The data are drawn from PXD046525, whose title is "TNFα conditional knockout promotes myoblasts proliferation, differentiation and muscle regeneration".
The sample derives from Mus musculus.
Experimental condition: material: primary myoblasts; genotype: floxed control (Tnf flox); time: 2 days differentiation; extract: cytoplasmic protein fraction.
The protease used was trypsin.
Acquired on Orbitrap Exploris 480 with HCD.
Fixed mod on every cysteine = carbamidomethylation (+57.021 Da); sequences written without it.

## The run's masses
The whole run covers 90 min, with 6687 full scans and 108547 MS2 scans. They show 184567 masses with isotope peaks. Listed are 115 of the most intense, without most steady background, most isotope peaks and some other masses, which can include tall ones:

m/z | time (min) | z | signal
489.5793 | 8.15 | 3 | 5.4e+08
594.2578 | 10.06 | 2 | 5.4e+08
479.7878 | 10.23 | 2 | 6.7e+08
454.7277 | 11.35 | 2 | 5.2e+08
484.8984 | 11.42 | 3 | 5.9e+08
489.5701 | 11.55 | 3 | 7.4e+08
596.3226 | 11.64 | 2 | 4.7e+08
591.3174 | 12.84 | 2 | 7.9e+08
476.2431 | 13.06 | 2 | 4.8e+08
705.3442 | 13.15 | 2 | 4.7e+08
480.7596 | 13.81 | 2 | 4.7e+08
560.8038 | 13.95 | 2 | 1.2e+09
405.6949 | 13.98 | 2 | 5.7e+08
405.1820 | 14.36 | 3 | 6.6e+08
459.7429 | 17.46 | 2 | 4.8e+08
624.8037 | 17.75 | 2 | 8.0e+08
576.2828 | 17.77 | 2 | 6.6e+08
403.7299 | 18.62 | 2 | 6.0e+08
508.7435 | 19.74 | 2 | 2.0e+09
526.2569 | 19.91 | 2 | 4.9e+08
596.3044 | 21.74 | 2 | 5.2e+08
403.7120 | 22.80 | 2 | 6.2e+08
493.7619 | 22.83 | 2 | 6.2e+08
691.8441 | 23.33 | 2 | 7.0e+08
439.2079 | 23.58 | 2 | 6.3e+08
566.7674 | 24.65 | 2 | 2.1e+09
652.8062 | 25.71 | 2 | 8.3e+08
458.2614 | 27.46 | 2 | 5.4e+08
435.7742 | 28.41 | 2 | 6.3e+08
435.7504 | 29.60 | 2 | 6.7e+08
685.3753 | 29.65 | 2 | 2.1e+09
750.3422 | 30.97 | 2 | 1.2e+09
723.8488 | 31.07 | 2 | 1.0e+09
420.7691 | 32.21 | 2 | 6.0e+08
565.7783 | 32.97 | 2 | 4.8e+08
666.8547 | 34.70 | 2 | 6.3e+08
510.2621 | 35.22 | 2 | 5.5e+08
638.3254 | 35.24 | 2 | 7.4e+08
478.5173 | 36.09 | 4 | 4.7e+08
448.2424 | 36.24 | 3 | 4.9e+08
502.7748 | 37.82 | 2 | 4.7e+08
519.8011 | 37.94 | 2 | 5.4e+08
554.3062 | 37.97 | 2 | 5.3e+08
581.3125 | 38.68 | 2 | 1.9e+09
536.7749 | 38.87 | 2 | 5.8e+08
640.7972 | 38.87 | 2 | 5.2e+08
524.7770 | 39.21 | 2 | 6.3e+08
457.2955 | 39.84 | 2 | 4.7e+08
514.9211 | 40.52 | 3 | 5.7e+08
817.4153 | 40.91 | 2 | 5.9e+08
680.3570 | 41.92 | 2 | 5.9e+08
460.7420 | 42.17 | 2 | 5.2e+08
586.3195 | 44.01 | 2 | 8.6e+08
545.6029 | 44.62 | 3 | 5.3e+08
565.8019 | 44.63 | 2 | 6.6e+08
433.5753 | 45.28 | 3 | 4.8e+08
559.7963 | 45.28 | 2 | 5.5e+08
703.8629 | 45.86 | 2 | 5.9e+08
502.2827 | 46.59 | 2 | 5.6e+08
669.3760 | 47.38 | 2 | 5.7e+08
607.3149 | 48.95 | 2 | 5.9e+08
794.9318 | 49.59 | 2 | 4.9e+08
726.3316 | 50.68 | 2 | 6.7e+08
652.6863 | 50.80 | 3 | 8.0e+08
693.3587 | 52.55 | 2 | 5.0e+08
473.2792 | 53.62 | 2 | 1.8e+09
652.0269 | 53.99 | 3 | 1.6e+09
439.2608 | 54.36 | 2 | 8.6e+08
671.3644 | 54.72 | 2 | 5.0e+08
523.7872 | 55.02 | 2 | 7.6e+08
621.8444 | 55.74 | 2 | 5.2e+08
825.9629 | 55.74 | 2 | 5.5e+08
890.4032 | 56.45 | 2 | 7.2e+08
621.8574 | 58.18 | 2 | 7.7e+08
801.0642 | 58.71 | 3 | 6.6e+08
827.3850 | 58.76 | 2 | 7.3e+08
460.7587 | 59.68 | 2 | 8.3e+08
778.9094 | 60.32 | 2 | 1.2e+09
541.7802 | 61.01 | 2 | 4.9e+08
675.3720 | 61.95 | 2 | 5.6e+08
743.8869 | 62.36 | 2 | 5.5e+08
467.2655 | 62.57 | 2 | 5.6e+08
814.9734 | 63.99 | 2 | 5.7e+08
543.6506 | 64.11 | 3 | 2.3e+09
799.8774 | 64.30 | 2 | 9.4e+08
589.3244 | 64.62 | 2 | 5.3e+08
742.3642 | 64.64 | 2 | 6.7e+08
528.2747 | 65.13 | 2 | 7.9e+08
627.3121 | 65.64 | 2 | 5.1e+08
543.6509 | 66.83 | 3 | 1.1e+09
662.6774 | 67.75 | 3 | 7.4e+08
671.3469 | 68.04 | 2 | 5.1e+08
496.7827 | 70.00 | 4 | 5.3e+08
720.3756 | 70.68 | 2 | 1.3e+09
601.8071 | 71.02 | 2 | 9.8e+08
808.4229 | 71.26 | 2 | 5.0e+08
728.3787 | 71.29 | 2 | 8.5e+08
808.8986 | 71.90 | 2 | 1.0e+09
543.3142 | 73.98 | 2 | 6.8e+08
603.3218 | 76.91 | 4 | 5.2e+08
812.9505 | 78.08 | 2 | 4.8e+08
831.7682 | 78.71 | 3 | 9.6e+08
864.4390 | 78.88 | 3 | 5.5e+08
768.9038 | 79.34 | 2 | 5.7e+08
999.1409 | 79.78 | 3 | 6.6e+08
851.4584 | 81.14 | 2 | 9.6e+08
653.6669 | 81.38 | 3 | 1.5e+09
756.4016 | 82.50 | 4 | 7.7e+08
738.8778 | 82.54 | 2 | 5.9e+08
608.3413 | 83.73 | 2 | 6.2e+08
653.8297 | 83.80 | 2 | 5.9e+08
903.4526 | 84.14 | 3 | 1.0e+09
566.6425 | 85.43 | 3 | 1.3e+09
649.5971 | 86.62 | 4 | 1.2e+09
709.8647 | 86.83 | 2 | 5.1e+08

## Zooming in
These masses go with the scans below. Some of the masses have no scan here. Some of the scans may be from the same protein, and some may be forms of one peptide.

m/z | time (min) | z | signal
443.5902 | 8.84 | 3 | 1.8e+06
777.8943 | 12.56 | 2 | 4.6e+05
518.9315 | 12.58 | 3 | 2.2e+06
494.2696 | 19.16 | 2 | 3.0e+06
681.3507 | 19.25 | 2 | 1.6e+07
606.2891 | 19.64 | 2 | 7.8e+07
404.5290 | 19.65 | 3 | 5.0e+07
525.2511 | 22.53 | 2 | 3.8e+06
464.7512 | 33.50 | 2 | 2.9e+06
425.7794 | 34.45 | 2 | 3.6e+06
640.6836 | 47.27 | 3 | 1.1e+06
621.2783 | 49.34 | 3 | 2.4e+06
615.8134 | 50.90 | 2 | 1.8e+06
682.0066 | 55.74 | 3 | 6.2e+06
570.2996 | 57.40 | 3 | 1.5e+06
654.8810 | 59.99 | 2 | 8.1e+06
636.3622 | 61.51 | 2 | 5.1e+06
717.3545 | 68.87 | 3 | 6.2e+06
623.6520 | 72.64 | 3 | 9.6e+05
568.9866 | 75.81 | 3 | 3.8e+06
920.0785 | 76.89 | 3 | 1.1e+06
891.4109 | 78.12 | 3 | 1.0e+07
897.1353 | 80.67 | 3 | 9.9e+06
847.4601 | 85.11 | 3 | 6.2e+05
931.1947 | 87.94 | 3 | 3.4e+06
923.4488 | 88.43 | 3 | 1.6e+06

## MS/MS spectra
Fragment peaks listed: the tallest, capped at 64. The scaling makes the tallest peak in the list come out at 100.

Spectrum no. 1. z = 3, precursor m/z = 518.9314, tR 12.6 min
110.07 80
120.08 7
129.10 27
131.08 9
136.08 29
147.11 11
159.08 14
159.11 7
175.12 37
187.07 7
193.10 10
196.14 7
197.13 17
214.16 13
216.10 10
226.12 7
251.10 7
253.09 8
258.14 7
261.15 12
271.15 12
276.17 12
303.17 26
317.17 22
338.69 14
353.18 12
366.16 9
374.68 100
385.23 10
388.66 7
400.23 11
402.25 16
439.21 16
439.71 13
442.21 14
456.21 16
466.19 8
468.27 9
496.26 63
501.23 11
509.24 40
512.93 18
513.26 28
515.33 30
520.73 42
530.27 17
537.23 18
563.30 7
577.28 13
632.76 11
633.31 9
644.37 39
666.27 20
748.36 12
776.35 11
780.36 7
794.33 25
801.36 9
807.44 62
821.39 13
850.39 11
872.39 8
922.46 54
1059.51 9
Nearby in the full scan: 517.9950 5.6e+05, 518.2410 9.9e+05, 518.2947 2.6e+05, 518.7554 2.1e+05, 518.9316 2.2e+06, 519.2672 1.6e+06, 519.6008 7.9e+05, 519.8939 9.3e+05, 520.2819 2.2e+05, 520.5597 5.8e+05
Call: RNPQHDYELVQR [high, 99%]
Peak identities: 175.12 y1, 402.25 y3, 515.33 y4, 644.37 y5, 807.44 y6, 922.46 y7, 530.27 y8++, 271.15 b2, 496.26 b4, 317.17 b5++, 374.68 b6++, 456.21 b7++, 520.73 b8++, 577.28 b9++, 366.16 b6-NH3++, 468.27 a4, 512.93 precursor-H2O+++, 513.26 precursor-NH3+++, 226.12 internal PQ, 253.09 internal HD, 110.07 imm. H, 136.08 imm. Y

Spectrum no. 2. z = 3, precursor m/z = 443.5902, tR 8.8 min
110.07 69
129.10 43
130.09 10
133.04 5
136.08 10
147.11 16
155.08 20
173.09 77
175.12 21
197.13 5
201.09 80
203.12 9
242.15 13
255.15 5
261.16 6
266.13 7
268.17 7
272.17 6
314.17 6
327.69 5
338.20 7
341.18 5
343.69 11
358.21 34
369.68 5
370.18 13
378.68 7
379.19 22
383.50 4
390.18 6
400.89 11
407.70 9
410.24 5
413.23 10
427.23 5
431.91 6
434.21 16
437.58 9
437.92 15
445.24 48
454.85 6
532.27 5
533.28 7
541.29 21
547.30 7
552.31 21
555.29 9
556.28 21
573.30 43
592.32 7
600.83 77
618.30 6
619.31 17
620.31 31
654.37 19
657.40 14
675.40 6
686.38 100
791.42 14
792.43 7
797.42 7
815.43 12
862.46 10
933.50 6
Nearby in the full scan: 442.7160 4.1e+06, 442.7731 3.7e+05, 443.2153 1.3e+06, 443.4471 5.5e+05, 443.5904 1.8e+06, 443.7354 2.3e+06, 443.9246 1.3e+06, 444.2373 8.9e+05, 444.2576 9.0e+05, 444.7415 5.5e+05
Call: KPGLAAHIQTHR [high, 99%]
Peak identities: 175.12 y1, 413.23 y3, 541.29 y4, 654.37 y5, 327.69 y5++, 791.42 y6, 933.50 y8, 552.31 y10++, 600.83 y11++, 400.89 y11+++, 675.40 b7, 338.20 b7++, 592.32 y11-NH3++, 261.16 b6-NH3++, 437.58 precursor-H2O+++, 437.92 precursor-NH3+++, 242.15 internal GLA, 268.17 internal PGL, 410.24 internal PGLAA, 547.30 internal PGLAAH, 110.07 imm. H

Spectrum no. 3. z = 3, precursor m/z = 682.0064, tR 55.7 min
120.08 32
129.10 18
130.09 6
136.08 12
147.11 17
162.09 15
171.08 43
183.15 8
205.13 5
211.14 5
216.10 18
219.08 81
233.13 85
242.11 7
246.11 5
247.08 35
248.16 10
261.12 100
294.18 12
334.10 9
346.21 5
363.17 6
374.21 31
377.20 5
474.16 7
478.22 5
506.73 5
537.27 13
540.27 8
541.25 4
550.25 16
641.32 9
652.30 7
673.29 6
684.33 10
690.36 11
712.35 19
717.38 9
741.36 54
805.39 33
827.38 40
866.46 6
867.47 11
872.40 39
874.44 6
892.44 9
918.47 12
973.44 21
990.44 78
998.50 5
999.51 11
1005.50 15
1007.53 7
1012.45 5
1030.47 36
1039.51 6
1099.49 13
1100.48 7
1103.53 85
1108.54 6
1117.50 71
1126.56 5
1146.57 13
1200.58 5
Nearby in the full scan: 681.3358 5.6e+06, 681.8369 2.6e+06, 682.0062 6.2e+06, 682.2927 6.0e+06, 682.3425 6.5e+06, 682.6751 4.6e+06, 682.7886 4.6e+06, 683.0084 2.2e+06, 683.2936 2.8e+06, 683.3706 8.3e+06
Call: KVATEFESFSLDSTFHAK [fairly high, 90%]
Peak identities: 147.11 y1, 690.36 y6, 805.39 y7, 918.47 y8, 1005.50 y9, 892.44 b8, 1039.51 b9, 129.10 y1-H2O, 130.09 y1-NH3, 211.14 b2-NH3, 874.44 b8-H2O, 1108.54 b10-H2O, 120.08 imm. F
Looks chimeric with: DMSGTMGFNEFK, 2+, precursor 682.29. Ions: 247.08 b2, 294.18 y2, 334.10 b3, 537.27 y4, 684.33 y5, 741.36 y6, 872.40 y7, 973.44 y8, 1030.47 y9, 1117.50 y10

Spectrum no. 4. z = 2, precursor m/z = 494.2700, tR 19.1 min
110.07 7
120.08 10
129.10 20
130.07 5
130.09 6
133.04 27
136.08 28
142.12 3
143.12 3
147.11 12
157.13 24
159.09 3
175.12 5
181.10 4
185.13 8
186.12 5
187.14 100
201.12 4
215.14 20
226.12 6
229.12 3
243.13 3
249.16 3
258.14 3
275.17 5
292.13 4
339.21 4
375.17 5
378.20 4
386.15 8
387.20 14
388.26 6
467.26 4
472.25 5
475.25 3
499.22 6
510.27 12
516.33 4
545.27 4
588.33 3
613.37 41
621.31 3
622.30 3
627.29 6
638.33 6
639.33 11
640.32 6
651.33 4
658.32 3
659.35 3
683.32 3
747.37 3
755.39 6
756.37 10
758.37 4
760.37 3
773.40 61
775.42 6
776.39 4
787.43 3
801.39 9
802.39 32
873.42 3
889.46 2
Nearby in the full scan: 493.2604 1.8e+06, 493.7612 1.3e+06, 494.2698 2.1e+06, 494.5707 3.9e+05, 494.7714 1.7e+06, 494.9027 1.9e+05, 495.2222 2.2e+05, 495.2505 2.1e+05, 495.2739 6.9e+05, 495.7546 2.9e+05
Call: TICPQLQK [high, 99%]
Peak identities: 147.11 y1, 275.17 y2, 388.26 y3, 613.37 y5, 773.40 y6, 387.20 y6++, 215.14 b2, 375.17 b3, 129.10 y1-H2O, 130.09 y1-NH3, 258.14 y2-NH3, 756.37 y6-NH3, 187.14 a2, 226.12 internal PQ, 339.21 internal PQL, 386.15 internal CPQ, 467.26 internal PQLQ, 133.04 imm. C(cam)

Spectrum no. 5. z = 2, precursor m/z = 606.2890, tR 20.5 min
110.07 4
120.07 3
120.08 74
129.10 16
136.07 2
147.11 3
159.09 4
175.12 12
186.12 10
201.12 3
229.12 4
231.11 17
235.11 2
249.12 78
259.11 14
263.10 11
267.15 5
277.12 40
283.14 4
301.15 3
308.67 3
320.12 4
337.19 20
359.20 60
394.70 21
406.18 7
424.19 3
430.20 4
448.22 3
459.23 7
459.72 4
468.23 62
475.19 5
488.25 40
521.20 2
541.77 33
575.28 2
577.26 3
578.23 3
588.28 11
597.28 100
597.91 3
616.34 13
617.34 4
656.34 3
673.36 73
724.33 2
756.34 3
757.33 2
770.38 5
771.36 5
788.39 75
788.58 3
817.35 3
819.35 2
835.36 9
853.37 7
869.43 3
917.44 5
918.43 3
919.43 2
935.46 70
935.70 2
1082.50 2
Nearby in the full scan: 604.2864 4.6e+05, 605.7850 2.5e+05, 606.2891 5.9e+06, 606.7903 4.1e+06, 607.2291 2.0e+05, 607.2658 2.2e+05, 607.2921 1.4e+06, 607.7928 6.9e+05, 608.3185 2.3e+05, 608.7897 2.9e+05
Call: EFFN(deam)GKEPSR [high, 99%]
Peak identities: 175.12 y1, 359.20 y3, 488.25 y4, 616.34 y5, 308.67 y5++, 673.36 y6, 337.19 y6++, 788.39 y7, 394.70 y7++, 935.46 y8, 468.23 y8++, 541.77 y9++, 277.12 b2, 424.19 b3, 724.33 b6, 853.37 b7, 656.34 y6-NH3, 770.38 y7-H2O, 771.36 y7-NH3, 917.44 y8-H2O, 918.43 y8-NH3, 459.23 y8-H2O++, 459.72 y8-NH3++, 259.11 b2-H2O, 406.18 b3-H2O, 521.20 b4-H2O, 578.23 b5-H2O, 835.36 b7-H2O, 249.12 a2, 597.28 precursor-H2O++, 186.12 internal GK, 235.11 internal FN(deam)-CO, 263.10 internal FN(deam), 301.15 internal N(deam)GK, 320.12 internal FN(deam)G, 448.22 internal FN(deam)GK, 120.08 imm. F

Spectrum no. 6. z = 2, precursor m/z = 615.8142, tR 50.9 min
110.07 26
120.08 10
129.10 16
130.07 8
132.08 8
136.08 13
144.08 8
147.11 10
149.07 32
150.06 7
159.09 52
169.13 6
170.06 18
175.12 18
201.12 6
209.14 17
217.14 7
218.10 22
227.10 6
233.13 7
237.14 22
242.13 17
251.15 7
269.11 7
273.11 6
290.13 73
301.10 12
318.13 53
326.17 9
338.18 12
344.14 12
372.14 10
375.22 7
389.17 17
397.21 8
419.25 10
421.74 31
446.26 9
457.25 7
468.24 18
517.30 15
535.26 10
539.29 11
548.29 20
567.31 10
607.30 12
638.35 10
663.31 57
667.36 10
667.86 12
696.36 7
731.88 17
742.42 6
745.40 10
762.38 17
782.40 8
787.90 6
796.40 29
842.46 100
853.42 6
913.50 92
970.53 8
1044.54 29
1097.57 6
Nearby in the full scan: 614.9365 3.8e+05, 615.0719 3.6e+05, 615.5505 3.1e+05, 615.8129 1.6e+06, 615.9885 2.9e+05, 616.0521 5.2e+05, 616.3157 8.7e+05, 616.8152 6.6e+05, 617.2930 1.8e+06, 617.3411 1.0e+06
Call: WMAPEVAAVEK [high, 99%]
Peak identities: 147.11 y1, 375.22 y3, 446.26 y4, 517.30 y5, 745.40 y7, 842.46 y8, 421.74 y8++, 913.50 y9, 457.25 y9++, 1044.54 y10, 318.13 b2, 389.17 b3, 129.10 y1-H2O, 290.13 a2, 607.30 precursor-NH3++, 227.10 internal PE, 326.17 internal PEV, 397.21 internal APEV, 468.24 internal PEVAA, 567.31 internal PEVAAV, 159.09 imm. W

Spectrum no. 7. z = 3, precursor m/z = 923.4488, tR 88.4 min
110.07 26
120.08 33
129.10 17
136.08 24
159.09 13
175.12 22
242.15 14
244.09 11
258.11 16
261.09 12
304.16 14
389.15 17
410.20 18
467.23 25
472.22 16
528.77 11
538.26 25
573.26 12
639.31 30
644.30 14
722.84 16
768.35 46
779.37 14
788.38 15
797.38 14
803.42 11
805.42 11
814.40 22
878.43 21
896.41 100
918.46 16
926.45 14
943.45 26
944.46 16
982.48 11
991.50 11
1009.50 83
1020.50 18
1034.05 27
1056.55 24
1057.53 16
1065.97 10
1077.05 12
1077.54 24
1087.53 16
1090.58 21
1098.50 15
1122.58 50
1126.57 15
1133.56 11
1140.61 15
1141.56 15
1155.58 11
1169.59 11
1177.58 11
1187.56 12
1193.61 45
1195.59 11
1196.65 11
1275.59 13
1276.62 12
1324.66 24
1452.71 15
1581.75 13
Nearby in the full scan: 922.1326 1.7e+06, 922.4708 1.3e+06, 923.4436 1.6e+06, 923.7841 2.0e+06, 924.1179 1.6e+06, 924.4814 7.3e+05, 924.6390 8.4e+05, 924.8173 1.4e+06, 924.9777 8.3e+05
Call: TNQQTAGLEIMEQMALLQETAYER [high, 99%]
Peak identities: 175.12 y1, 304.16 y2, 467.23 y3, 538.26 y4, 639.31 y5, 768.35 y6, 896.41 y7, 1009.50 y8, 1122.58 y9, 1193.61 y10, 1324.66 y11, 1452.71 y12, 1581.75 y13, 472.22 b4, 573.26 b5, 644.30 b6, 814.40 b8, 943.45 b9, 1187.56 b11, 991.50 y8-H2O, 797.38 b8-NH3, 242.15 internal LQ, 258.11 internal EQ, 261.09 internal ME, 389.15 internal MEQ, 136.08 imm. Y

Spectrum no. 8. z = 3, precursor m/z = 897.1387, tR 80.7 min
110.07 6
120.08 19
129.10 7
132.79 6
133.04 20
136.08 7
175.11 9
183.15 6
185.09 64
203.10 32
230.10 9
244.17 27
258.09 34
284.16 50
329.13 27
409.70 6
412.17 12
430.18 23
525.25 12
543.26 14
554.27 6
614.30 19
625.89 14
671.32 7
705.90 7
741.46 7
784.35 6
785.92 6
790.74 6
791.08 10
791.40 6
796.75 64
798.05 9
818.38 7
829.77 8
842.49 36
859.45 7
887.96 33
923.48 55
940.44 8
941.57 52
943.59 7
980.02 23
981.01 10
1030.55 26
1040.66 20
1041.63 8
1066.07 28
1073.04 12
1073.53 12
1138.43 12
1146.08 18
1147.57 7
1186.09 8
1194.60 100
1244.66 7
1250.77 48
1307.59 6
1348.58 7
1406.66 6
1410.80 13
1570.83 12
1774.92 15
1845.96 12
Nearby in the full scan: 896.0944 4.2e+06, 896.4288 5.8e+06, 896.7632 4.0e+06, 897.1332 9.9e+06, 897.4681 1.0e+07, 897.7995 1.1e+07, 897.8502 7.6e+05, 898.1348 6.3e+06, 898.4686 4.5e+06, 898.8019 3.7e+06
Call: TTVPCATIAGFCCPLVVTMRPIPK [fairly high, 90%]
Peak identities: 244.17 y2, 842.49 y7, 941.57 y8, 1250.77 y11, 625.89 y11++, 1410.80 y12, 705.90 y12++, 1570.83 y13, 785.92 y13++, 859.45 y14++, 1774.92 y15, 887.96 y15++, 1845.96 y16, 923.48 y16++, 980.02 y17++, 1030.55 y18++, 1066.07 y19++, 1146.08 y20++, 1194.60 y21++, 796.75 y21+++, 829.77 y22+++, 203.10 b2, 129.10 y1-H2O, 1186.09 y21-NH3++, 185.09 b2-H2O, 284.16 b3-H2O, 175.11 a2, 230.10 internal PC-CO, 258.09 internal PC, 329.13 internal PCA, 430.18 internal PCAT, 543.26 internal PCATI, 614.30 internal PCATIA, 120.08 imm. F, 133.04 imm. C(cam)

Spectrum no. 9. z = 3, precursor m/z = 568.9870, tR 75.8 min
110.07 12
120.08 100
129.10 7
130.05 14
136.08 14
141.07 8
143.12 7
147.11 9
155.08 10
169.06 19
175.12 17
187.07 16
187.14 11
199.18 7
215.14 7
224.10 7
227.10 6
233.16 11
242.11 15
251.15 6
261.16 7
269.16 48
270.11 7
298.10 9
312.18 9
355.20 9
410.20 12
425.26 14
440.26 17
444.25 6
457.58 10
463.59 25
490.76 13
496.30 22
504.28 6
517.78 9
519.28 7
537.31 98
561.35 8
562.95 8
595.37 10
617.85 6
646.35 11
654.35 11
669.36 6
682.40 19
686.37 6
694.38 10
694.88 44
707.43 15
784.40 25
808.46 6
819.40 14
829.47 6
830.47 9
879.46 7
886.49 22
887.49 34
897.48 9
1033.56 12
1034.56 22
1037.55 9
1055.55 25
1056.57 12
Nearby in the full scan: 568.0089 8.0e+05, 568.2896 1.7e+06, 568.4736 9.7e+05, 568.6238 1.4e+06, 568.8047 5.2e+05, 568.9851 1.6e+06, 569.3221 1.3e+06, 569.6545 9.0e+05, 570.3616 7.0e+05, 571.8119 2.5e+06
Call: HLLGTFDLTGIPPAPR [high, 99%]
Peak identities: 175.12 y1, 440.26 y4, 537.31 y5, 269.16 y5++, 707.43 y7, 808.46 y8, 251.15 b2, 669.36 b6, 784.40 b7, 897.48 b8, 1055.55 b10, 879.46 b8-H2O, 490.76 b9-H2O++, 1037.55 b10-H2O, 519.28 b10-H2O++, 187.14 internal LT-CO, 215.14 internal LT, 110.07 imm. H, 120.08 imm. F

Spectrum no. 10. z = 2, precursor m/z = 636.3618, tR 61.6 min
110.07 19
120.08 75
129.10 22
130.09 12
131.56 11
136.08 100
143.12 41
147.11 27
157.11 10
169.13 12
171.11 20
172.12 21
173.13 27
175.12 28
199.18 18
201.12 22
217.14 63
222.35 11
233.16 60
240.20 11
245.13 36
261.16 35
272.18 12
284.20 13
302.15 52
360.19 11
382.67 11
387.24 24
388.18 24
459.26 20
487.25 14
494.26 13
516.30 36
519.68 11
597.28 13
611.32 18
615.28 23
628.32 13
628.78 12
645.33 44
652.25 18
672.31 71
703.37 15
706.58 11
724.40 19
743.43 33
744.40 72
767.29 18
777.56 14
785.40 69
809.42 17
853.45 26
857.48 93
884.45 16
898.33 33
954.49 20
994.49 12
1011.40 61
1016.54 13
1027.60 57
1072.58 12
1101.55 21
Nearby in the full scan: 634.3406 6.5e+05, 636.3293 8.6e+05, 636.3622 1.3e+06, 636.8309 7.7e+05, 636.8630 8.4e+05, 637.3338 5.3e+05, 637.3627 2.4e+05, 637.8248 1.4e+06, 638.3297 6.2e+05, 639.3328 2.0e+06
Call: MLGILVENQVR [high, 99%]
Peak identities: 175.12 y1, 516.30 y4, 645.33 y5, 744.40 y6, 857.48 y7, 1027.60 y9, 245.13 b2, 302.15 b3, 853.45 b8-NH3, 217.14 a2, 284.20 internal LGI

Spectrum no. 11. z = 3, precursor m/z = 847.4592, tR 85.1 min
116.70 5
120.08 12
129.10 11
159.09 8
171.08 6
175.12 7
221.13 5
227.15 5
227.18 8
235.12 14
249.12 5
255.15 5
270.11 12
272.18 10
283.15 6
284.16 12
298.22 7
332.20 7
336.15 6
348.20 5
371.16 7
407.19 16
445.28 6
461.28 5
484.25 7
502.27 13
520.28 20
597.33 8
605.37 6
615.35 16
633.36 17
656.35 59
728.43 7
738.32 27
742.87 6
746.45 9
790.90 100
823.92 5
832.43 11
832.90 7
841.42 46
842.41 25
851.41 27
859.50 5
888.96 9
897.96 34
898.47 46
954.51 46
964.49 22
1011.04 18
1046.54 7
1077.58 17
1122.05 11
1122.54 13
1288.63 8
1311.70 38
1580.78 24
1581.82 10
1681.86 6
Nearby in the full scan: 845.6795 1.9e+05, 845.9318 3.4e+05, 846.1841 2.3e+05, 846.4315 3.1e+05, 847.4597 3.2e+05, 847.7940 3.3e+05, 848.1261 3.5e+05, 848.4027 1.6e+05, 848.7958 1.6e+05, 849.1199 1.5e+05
Call: LSTFALIITPGDPHLLISSGCATR [high, 99%]
Peak identities: 175.12 y1, 738.32 y7, 851.41 y8, 964.49 y9, 1077.58 y10, 1311.70 y12, 656.35 y12++, 1580.78 y15, 790.90 y15++, 1681.86 y16, 841.42 y16++, 897.96 y17++, 954.51 y18++, 1011.04 y19++, 520.28 b5, 633.36 b6, 746.45 b7, 832.43 y16-H2O++, 832.90 y16-NH3++, 888.96 y17-H2O++, 284.16 b3-H2O, 502.27 b5-H2O, 615.35 b6-H2O, 728.43 b7-H2O, 221.13 internal TF-CO, 227.18 internal LI, 235.12 internal PH, 249.12 internal TF, 270.11 internal PGD, 332.20 internal FAL, 371.16 internal TPGD, 407.19 internal STFA, 445.28 internal FALI, 120.08 imm. F, 898.47 y17++ 13C

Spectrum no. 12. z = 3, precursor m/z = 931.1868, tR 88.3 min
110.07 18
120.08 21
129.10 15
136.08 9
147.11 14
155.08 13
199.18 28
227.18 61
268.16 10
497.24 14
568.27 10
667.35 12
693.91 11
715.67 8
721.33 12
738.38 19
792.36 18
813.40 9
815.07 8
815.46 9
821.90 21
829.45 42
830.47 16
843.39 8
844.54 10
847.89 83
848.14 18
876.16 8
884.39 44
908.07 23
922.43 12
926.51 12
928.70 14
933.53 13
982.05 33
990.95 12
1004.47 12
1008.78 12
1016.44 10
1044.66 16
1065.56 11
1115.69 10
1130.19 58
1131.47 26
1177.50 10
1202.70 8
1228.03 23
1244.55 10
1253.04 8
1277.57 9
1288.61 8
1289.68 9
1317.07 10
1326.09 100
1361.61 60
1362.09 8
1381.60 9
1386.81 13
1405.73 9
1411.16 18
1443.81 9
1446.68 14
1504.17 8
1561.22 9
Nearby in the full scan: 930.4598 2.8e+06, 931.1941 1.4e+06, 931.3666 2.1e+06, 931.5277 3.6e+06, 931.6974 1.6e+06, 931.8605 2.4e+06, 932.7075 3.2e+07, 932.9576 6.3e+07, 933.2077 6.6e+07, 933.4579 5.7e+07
Call: LMDKVELPPPDLGPSSALSQTLTLLR [fairly high, 90%]
Peak identities: 844.54 y7, 1044.66 y9, 1115.69 y10, 1202.70 y11, 1386.81 y13, 693.91 y13++, 1443.81 y14, 933.53 y18++, 982.05 y19++, 829.45 b7, 926.51 b8, 1405.73 b13

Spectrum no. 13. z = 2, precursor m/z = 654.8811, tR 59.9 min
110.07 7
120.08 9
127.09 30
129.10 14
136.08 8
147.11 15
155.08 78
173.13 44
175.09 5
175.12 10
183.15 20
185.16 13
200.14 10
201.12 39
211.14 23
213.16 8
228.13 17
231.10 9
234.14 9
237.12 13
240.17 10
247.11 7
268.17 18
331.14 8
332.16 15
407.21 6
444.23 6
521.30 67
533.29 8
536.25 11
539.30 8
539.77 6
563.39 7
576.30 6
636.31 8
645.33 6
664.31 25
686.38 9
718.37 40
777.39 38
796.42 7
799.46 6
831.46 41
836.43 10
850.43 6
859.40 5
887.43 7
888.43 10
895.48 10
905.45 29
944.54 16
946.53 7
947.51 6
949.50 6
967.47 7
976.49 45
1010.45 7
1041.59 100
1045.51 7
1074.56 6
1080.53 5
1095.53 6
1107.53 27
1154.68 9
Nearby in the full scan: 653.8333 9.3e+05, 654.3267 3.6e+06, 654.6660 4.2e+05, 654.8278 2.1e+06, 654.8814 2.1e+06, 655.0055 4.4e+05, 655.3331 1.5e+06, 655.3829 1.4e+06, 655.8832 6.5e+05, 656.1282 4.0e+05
Call: GPLPLLGQSEAVK [high, 99%]
Peak identities: 147.11 y1, 533.29 y5, 718.37 y7, 831.46 y8, 944.54 y9, 1041.59 y10, 521.30 y10++, 1154.68 y11, 155.08 b2, 268.17 b3, 129.10 y1-H2O, 127.09 a2, 240.17 a3, 183.15 internal PL-CO, 211.14 internal PL
Looks chimeric with: SLMAQLQETMR, 2+, precursor 654.32. Ions: 175.12 y1, 201.12 b2, 332.16 b3, 407.21 y3, 536.25 y4, 664.31 y5, 777.39 y6, 905.45 y7, 976.49 y8, 1107.53 y9

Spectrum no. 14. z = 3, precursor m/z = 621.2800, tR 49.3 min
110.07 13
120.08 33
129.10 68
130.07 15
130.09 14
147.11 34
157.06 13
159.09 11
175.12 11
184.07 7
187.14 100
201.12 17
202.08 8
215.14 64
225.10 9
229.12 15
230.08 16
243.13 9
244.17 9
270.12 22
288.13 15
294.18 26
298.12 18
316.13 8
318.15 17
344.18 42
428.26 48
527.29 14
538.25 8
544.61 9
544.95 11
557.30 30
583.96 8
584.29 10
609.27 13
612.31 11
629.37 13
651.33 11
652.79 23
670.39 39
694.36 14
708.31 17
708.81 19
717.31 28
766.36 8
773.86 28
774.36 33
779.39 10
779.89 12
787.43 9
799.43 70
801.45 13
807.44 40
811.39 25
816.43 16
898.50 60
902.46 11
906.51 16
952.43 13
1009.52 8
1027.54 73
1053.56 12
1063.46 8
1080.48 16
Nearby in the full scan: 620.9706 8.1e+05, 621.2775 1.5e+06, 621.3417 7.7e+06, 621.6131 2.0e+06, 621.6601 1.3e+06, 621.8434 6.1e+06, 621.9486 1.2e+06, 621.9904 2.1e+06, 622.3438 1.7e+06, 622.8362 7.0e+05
Call: EWLESHQDADIEDFK [high, 99%]
Peak identities: 147.11 y1, 294.18 y2, 538.25 y4, 651.33 y5, 766.36 y6, 952.43 y8, 1080.48 y9, 609.27 y10++, 652.79 y11++, 717.31 y12++, 773.86 y13++, 316.13 b2, 129.10 y1-H2O, 130.09 y1-NH3, 1063.46 y9-NH3, 708.31 y12-H2O++, 298.12 b2-H2O, 288.13 a2, 110.07 imm. H, 120.08 imm. F, 159.09 imm. W, 708.81 y12-H2O++ 13C, 774.36 y13++ 13C

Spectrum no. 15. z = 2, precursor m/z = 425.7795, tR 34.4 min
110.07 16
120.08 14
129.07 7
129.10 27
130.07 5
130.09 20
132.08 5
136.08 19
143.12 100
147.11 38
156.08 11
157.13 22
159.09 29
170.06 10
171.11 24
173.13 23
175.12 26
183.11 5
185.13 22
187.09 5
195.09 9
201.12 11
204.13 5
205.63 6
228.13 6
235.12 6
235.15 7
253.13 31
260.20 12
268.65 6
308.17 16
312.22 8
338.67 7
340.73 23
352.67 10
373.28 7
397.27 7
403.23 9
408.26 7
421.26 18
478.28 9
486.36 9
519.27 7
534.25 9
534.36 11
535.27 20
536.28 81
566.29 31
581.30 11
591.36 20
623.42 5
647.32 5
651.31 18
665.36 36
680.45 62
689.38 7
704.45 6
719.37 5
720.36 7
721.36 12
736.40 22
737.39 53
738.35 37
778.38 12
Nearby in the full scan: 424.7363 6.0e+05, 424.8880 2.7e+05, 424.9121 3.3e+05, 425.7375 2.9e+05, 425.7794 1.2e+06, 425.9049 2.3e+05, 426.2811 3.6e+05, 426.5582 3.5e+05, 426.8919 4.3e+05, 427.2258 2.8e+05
Call: GIGHLLLK [high, 99%]
Peak identities: 147.11 y1, 260.20 y2, 373.28 y3, 486.36 y4, 623.42 y5, 312.22 y5++, 680.45 y6, 340.73 y6++, 397.27 y7++, 171.11 b2, 228.13 b3, 478.28 b5, 591.36 b6, 704.45 b7, 129.10 y1-H2O, 130.09 y1-NH3, 143.12 a2, 308.17 internal IGH, 421.26 internal IGHL, 110.07 imm. H

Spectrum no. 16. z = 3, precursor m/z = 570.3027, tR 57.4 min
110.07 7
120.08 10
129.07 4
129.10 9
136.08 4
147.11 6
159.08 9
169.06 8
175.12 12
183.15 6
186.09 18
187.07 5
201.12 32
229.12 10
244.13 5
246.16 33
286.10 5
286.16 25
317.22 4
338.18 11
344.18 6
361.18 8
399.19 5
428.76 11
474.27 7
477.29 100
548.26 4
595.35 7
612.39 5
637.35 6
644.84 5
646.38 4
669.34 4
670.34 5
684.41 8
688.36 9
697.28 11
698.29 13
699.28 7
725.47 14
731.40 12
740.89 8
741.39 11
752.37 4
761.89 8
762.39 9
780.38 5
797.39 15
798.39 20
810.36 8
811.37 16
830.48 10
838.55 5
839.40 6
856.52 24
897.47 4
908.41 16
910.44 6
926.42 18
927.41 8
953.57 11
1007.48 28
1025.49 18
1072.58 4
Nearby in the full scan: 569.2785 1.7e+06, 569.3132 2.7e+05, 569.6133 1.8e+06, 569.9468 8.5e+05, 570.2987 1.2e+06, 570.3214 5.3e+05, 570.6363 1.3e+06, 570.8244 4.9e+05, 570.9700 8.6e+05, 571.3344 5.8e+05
Call: DILASHDSSVIPLDAR [high, 99%]
Peak identities: 175.12 y1, 246.16 y2, 361.18 y3, 474.27 y4, 286.16 y5++, 684.41 y6, 740.89 y14++, 229.12 b2, 839.40 b8, 926.42 b9, 1025.49 b10, 908.41 b9-H2O, 1007.48 b10-H2O, 201.12 a2, 110.07 imm. H, 741.39 y14++ 13C

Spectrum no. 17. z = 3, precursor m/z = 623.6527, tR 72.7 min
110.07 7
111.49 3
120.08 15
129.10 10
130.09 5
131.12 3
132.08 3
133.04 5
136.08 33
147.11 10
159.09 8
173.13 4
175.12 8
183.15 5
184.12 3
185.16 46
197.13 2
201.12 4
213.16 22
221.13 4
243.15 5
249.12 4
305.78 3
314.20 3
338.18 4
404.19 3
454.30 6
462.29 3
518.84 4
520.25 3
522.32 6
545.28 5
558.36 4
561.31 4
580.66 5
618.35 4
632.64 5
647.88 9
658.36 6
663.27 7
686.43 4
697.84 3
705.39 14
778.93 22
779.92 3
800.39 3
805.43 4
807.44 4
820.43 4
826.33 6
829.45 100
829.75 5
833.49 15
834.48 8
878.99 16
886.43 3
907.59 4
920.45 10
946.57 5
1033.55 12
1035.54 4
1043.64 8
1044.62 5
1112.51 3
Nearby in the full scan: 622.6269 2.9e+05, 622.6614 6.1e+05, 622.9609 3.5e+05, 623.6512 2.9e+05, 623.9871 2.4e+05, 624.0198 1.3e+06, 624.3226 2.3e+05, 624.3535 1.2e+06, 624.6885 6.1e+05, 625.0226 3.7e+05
Call: LCQTCYPLFQQVAIK [high, 99%]
Peak identities: 147.11 y1, 558.36 y5, 686.43 y6, 833.49 y7, 946.57 y8, 1043.64 y9, 522.32 y9++, 663.27 b5, 826.33 b6, 129.10 y1-H2O, 130.09 y1-NH3, 314.20 y3-NH3, 120.08 imm. F, 133.04 imm. C(cam), 136.08 imm. Y

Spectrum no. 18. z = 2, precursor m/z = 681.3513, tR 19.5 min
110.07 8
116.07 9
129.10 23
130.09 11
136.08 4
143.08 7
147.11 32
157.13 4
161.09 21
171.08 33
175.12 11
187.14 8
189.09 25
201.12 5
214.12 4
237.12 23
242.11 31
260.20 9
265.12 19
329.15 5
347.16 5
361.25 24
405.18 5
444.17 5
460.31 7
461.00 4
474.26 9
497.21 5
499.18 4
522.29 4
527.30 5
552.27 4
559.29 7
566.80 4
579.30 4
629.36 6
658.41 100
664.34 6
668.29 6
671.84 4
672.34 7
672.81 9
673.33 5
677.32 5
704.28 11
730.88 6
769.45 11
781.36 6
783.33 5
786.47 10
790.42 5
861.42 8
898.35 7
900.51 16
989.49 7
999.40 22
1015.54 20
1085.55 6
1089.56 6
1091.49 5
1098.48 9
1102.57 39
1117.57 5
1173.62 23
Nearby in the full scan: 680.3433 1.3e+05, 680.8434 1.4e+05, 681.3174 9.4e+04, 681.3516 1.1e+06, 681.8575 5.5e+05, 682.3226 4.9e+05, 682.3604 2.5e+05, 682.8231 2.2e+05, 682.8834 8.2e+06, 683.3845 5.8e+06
Call: STASDNQPTVTIK [high, 99%]
Peak identities: 147.11 y1, 260.20 y2, 361.25 y3, 460.31 y4, 658.41 y6, 786.47 y7, 900.51 y8, 1015.54 y9, 1102.57 y10, 1173.62 y11, 189.09 b2, 347.16 b4, 704.28 b7, 129.10 y1-H2O, 130.09 y1-NH3, 769.45 y7-NH3, 1085.55 y10-NH3, 171.08 b2-H2O, 242.11 b3-H2O, 329.15 b4-H2O, 444.17 b5-H2O, 783.33 b8-H2O, 161.09 a2, 672.34 precursor-H2O++, 201.12 internal TV

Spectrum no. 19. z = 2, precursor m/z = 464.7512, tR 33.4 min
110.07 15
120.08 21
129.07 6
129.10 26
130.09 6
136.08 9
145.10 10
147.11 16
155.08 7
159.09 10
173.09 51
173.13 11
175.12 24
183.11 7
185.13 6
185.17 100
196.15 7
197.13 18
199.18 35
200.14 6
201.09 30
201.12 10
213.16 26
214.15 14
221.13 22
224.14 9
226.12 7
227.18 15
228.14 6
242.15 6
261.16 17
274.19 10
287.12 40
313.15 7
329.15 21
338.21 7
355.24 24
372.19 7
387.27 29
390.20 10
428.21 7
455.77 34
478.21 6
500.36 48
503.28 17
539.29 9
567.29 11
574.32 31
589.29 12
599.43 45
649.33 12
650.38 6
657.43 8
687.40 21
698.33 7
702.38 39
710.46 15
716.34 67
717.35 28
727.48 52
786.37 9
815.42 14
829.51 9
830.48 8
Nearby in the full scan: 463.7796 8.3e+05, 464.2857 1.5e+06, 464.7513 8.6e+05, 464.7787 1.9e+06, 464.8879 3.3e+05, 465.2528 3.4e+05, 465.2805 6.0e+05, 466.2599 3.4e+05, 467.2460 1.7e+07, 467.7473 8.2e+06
Call: LVGATTVHM [fairly high, 90%]
Peak identities: 287.12 y2, 716.34 y7, 815.42 y8, 213.16 b2, 698.33 y7-H2O, 185.17 a2, 228.14 internal VGA, 110.07 imm. H

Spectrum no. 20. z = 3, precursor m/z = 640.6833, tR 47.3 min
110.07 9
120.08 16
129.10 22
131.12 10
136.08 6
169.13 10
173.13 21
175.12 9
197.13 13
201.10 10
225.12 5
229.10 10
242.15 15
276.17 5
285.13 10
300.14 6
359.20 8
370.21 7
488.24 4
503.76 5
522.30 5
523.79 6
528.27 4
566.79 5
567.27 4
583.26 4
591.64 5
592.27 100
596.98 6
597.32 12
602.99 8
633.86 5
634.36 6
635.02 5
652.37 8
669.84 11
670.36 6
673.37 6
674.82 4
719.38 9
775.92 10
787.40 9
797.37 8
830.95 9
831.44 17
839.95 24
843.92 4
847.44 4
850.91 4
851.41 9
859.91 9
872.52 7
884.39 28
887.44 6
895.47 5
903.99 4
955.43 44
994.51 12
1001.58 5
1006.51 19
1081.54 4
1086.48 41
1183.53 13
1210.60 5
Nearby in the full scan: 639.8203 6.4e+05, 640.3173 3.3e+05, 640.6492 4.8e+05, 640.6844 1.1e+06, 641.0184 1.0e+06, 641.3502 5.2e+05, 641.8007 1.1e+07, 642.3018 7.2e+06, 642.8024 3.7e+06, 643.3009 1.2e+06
Against scan 5, this peptide measures about 708.46 Da heavier. Recurring here: scan 5's y1, y3, y4 and y6.
Call: IQQLVKEFFNGKEPSR [high, 99%]
Peak identities: 175.12 y1, 359.20 y3, 488.24 y4, 673.37 y6, 787.40 y7, 1081.54 y9, 1210.60 y10, 669.84 y11++, 719.38 y12++, 775.92 y13++, 839.95 y14++, 903.99 y15++, 602.99 y15+++, 242.15 b2, 370.21 b3, 830.95 y14-H2O++, 831.44 y14-NH3++, 895.47 y15-NH3++, 225.12 b2-NH3, 635.02 precursor-NH3+++, 120.08 imm. F

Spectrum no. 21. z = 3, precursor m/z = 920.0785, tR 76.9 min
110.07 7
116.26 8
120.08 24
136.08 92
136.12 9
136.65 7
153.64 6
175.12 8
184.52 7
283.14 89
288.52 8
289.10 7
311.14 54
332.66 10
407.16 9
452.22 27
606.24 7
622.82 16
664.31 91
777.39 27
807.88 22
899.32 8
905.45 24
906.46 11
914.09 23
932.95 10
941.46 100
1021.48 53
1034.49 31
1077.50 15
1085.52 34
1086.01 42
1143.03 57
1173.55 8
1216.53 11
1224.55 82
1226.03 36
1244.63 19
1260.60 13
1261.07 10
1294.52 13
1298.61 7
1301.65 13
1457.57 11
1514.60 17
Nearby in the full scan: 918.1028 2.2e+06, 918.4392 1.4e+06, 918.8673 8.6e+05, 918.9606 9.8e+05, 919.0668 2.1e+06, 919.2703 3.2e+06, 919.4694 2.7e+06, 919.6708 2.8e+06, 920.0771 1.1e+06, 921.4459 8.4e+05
Call: no peptide assigned

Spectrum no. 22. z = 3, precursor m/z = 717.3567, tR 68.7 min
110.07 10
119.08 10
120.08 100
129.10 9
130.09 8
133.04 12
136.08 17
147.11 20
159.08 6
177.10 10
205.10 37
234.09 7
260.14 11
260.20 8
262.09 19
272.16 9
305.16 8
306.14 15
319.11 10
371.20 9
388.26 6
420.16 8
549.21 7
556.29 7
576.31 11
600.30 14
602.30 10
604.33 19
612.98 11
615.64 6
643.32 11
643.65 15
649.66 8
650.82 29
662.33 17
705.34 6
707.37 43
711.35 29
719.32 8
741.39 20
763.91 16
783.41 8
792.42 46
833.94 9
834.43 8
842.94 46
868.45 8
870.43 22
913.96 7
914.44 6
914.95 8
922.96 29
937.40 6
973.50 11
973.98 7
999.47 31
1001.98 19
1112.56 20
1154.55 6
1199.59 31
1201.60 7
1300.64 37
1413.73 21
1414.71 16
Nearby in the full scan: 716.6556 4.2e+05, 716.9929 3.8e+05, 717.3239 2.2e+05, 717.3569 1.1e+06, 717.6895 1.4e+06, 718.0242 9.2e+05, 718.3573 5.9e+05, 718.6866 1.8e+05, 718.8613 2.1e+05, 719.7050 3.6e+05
Call: FGTCTGILTSLEEHSEQLK [high, 99%]
Peak identities: 147.11 y1, 260.20 y2, 388.26 y3, 604.33 y5, 741.39 y6, 371.20 y6++, 870.43 y7, 999.47 y8, 1112.56 y9, 1199.59 y10, 600.30 y10++, 1300.64 y11, 650.82 y11++, 1413.73 y12, 707.37 y12++, 763.91 y13++, 792.42 y14++, 842.94 y15++, 922.96 y16++, 615.64 y16+++, 205.10 b2, 306.14 b3, 129.10 y1-H2O, 130.09 y1-NH3, 783.41 y14-H2O++, 833.94 y15-H2O++, 834.43 y15-NH3++, 913.96 y16-H2O++, 914.44 y16-NH3++, 549.21 b5-H2O, 719.32 b7-H2O, 177.10 a2, 711.35 precursor-H2O+++, 159.08 internal GT, 234.09 internal TC-CO, 262.09 internal TC, 272.16 internal TGI, 319.11 internal GTC, 110.07 imm. H, 120.08 imm. F, 133.04 imm. C(cam), 914.95 y16-NH3++ 13C

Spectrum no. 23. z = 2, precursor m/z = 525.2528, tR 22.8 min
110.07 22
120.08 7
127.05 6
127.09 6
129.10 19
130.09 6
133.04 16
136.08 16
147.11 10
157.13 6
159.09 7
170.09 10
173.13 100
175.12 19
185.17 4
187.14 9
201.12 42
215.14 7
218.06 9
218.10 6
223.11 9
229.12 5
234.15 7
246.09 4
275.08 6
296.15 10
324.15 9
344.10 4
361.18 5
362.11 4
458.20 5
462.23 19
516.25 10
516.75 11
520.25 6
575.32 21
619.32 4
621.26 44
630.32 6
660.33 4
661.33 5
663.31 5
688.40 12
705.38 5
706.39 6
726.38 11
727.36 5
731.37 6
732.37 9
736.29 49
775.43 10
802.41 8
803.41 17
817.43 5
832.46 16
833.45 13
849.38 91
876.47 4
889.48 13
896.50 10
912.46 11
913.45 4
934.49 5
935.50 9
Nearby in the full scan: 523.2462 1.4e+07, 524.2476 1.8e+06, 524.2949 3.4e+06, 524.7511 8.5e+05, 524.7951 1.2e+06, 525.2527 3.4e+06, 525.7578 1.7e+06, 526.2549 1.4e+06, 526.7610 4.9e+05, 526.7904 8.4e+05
Call: CGGSLLTADR [fairly high, 90%]
Peak identities: 175.12 y1, 361.18 y3, 462.23 y4, 575.32 y5, 688.40 y6, 775.43 y7, 832.46 y8, 889.48 y9, 218.06 b2, 275.08 b3, 362.11 b4, 344.10 b4-H2O, 133.04 a1, 516.25 precursor-H2O++, 516.75 precursor-H2O++ 13C

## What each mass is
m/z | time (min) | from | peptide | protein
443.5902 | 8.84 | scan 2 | KPGLAAHIQTHR | Map4k5
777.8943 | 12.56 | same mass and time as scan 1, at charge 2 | RNPQHDYELVQR | Map4k5
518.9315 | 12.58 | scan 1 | RNPQHDYELVQR | Map4k5
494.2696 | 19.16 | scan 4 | TICPQLQK | Dglucy
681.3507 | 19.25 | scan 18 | STASDNQPTVTIK | Hspa5
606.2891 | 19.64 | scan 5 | EFFN(deam)GKEPSR | Hspa5
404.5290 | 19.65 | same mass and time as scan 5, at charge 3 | EFFN(deam)GKEPSR | Hspa5
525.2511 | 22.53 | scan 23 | CGGSLLTADR | Ostm1
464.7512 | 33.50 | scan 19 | LVGATTVHM | Dglucy
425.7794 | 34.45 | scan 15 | GIGHLLLK | Dglucy
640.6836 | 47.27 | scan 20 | IQQLVKEFFNGKEPSR | Hspa5
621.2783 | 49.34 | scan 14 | EWLESHQDADIEDFK | Hspa5
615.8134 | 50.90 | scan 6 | WMAPEVAAVEK | Map4k5
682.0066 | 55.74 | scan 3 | KVATEFESFSLDSTFHAK | Casp3
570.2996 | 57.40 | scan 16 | DILASHDSSVIPLDAR | a variant or close relative of Cog6
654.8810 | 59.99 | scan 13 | GPLPLLGQSEAVK | Dglucy
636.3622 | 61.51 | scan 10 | MLGILVENQVR | Dglucy
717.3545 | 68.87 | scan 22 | FGTCTGILTSLEEHSEQLK | Dglucy
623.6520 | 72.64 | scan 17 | LCQTCYPLFQQVAIK | Ostm1
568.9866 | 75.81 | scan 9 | HLLGTFDLTGIPPAPR | Hspa5
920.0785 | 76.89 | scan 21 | not assigned | -
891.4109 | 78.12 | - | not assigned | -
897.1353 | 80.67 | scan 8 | TTVPCATIAGFCCPLVVTMRPIPK | Dglucy
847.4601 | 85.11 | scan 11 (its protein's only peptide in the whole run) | LSTFALIITPGDPHLLISSGCATR | Extl3 (rests on one peptide)
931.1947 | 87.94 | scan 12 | LMDKVELPPPDLGPSSALSQTLTLLR | Cog6
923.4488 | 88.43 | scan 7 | TNQQTAGLEIMEQMALLQETAYER | Cog6

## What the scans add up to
- Scans 1, 2 and 6: 3 peptides of Mitogen-activated protein kinase kinase kinase kinase 5 (Map4k5, Q8BPM2). These scans cover residues 14-25, 181-191 and 590-601 of its 847 residues.
- Scans 4, 8, 10, 13, 15, 19 and 22: 7 peptides of D-glutamate cyclase, mitochondrial (Dglucy, Q8BH86). These scans cover residues 59-71, 84-91, 94-112, 150-173, 311-318, 572-582 and 609-617 of its 617 residues.
- Scans 5, 9, 14, 18 and 20: 5 peptides of Endoplasmic reticulum chaperone BiP (Hspa5, P20029). These scans cover residues 372-387, 453-465, 478-493 and 604-618 of its 655 residues.
- Scans 7, 12 and 16: 3 peptides of Conserved oligomeric Golgi complex subunit 6 (Cog6, Q8R3I3) or of its close relatives.
- Scans 17 and 23: 2 peptides of Osteopetrosis-associated transmembrane protein 1 (Ostm1, Q8BGT0). These scans cover residues 115-129 and 146-155 of its 338 residues.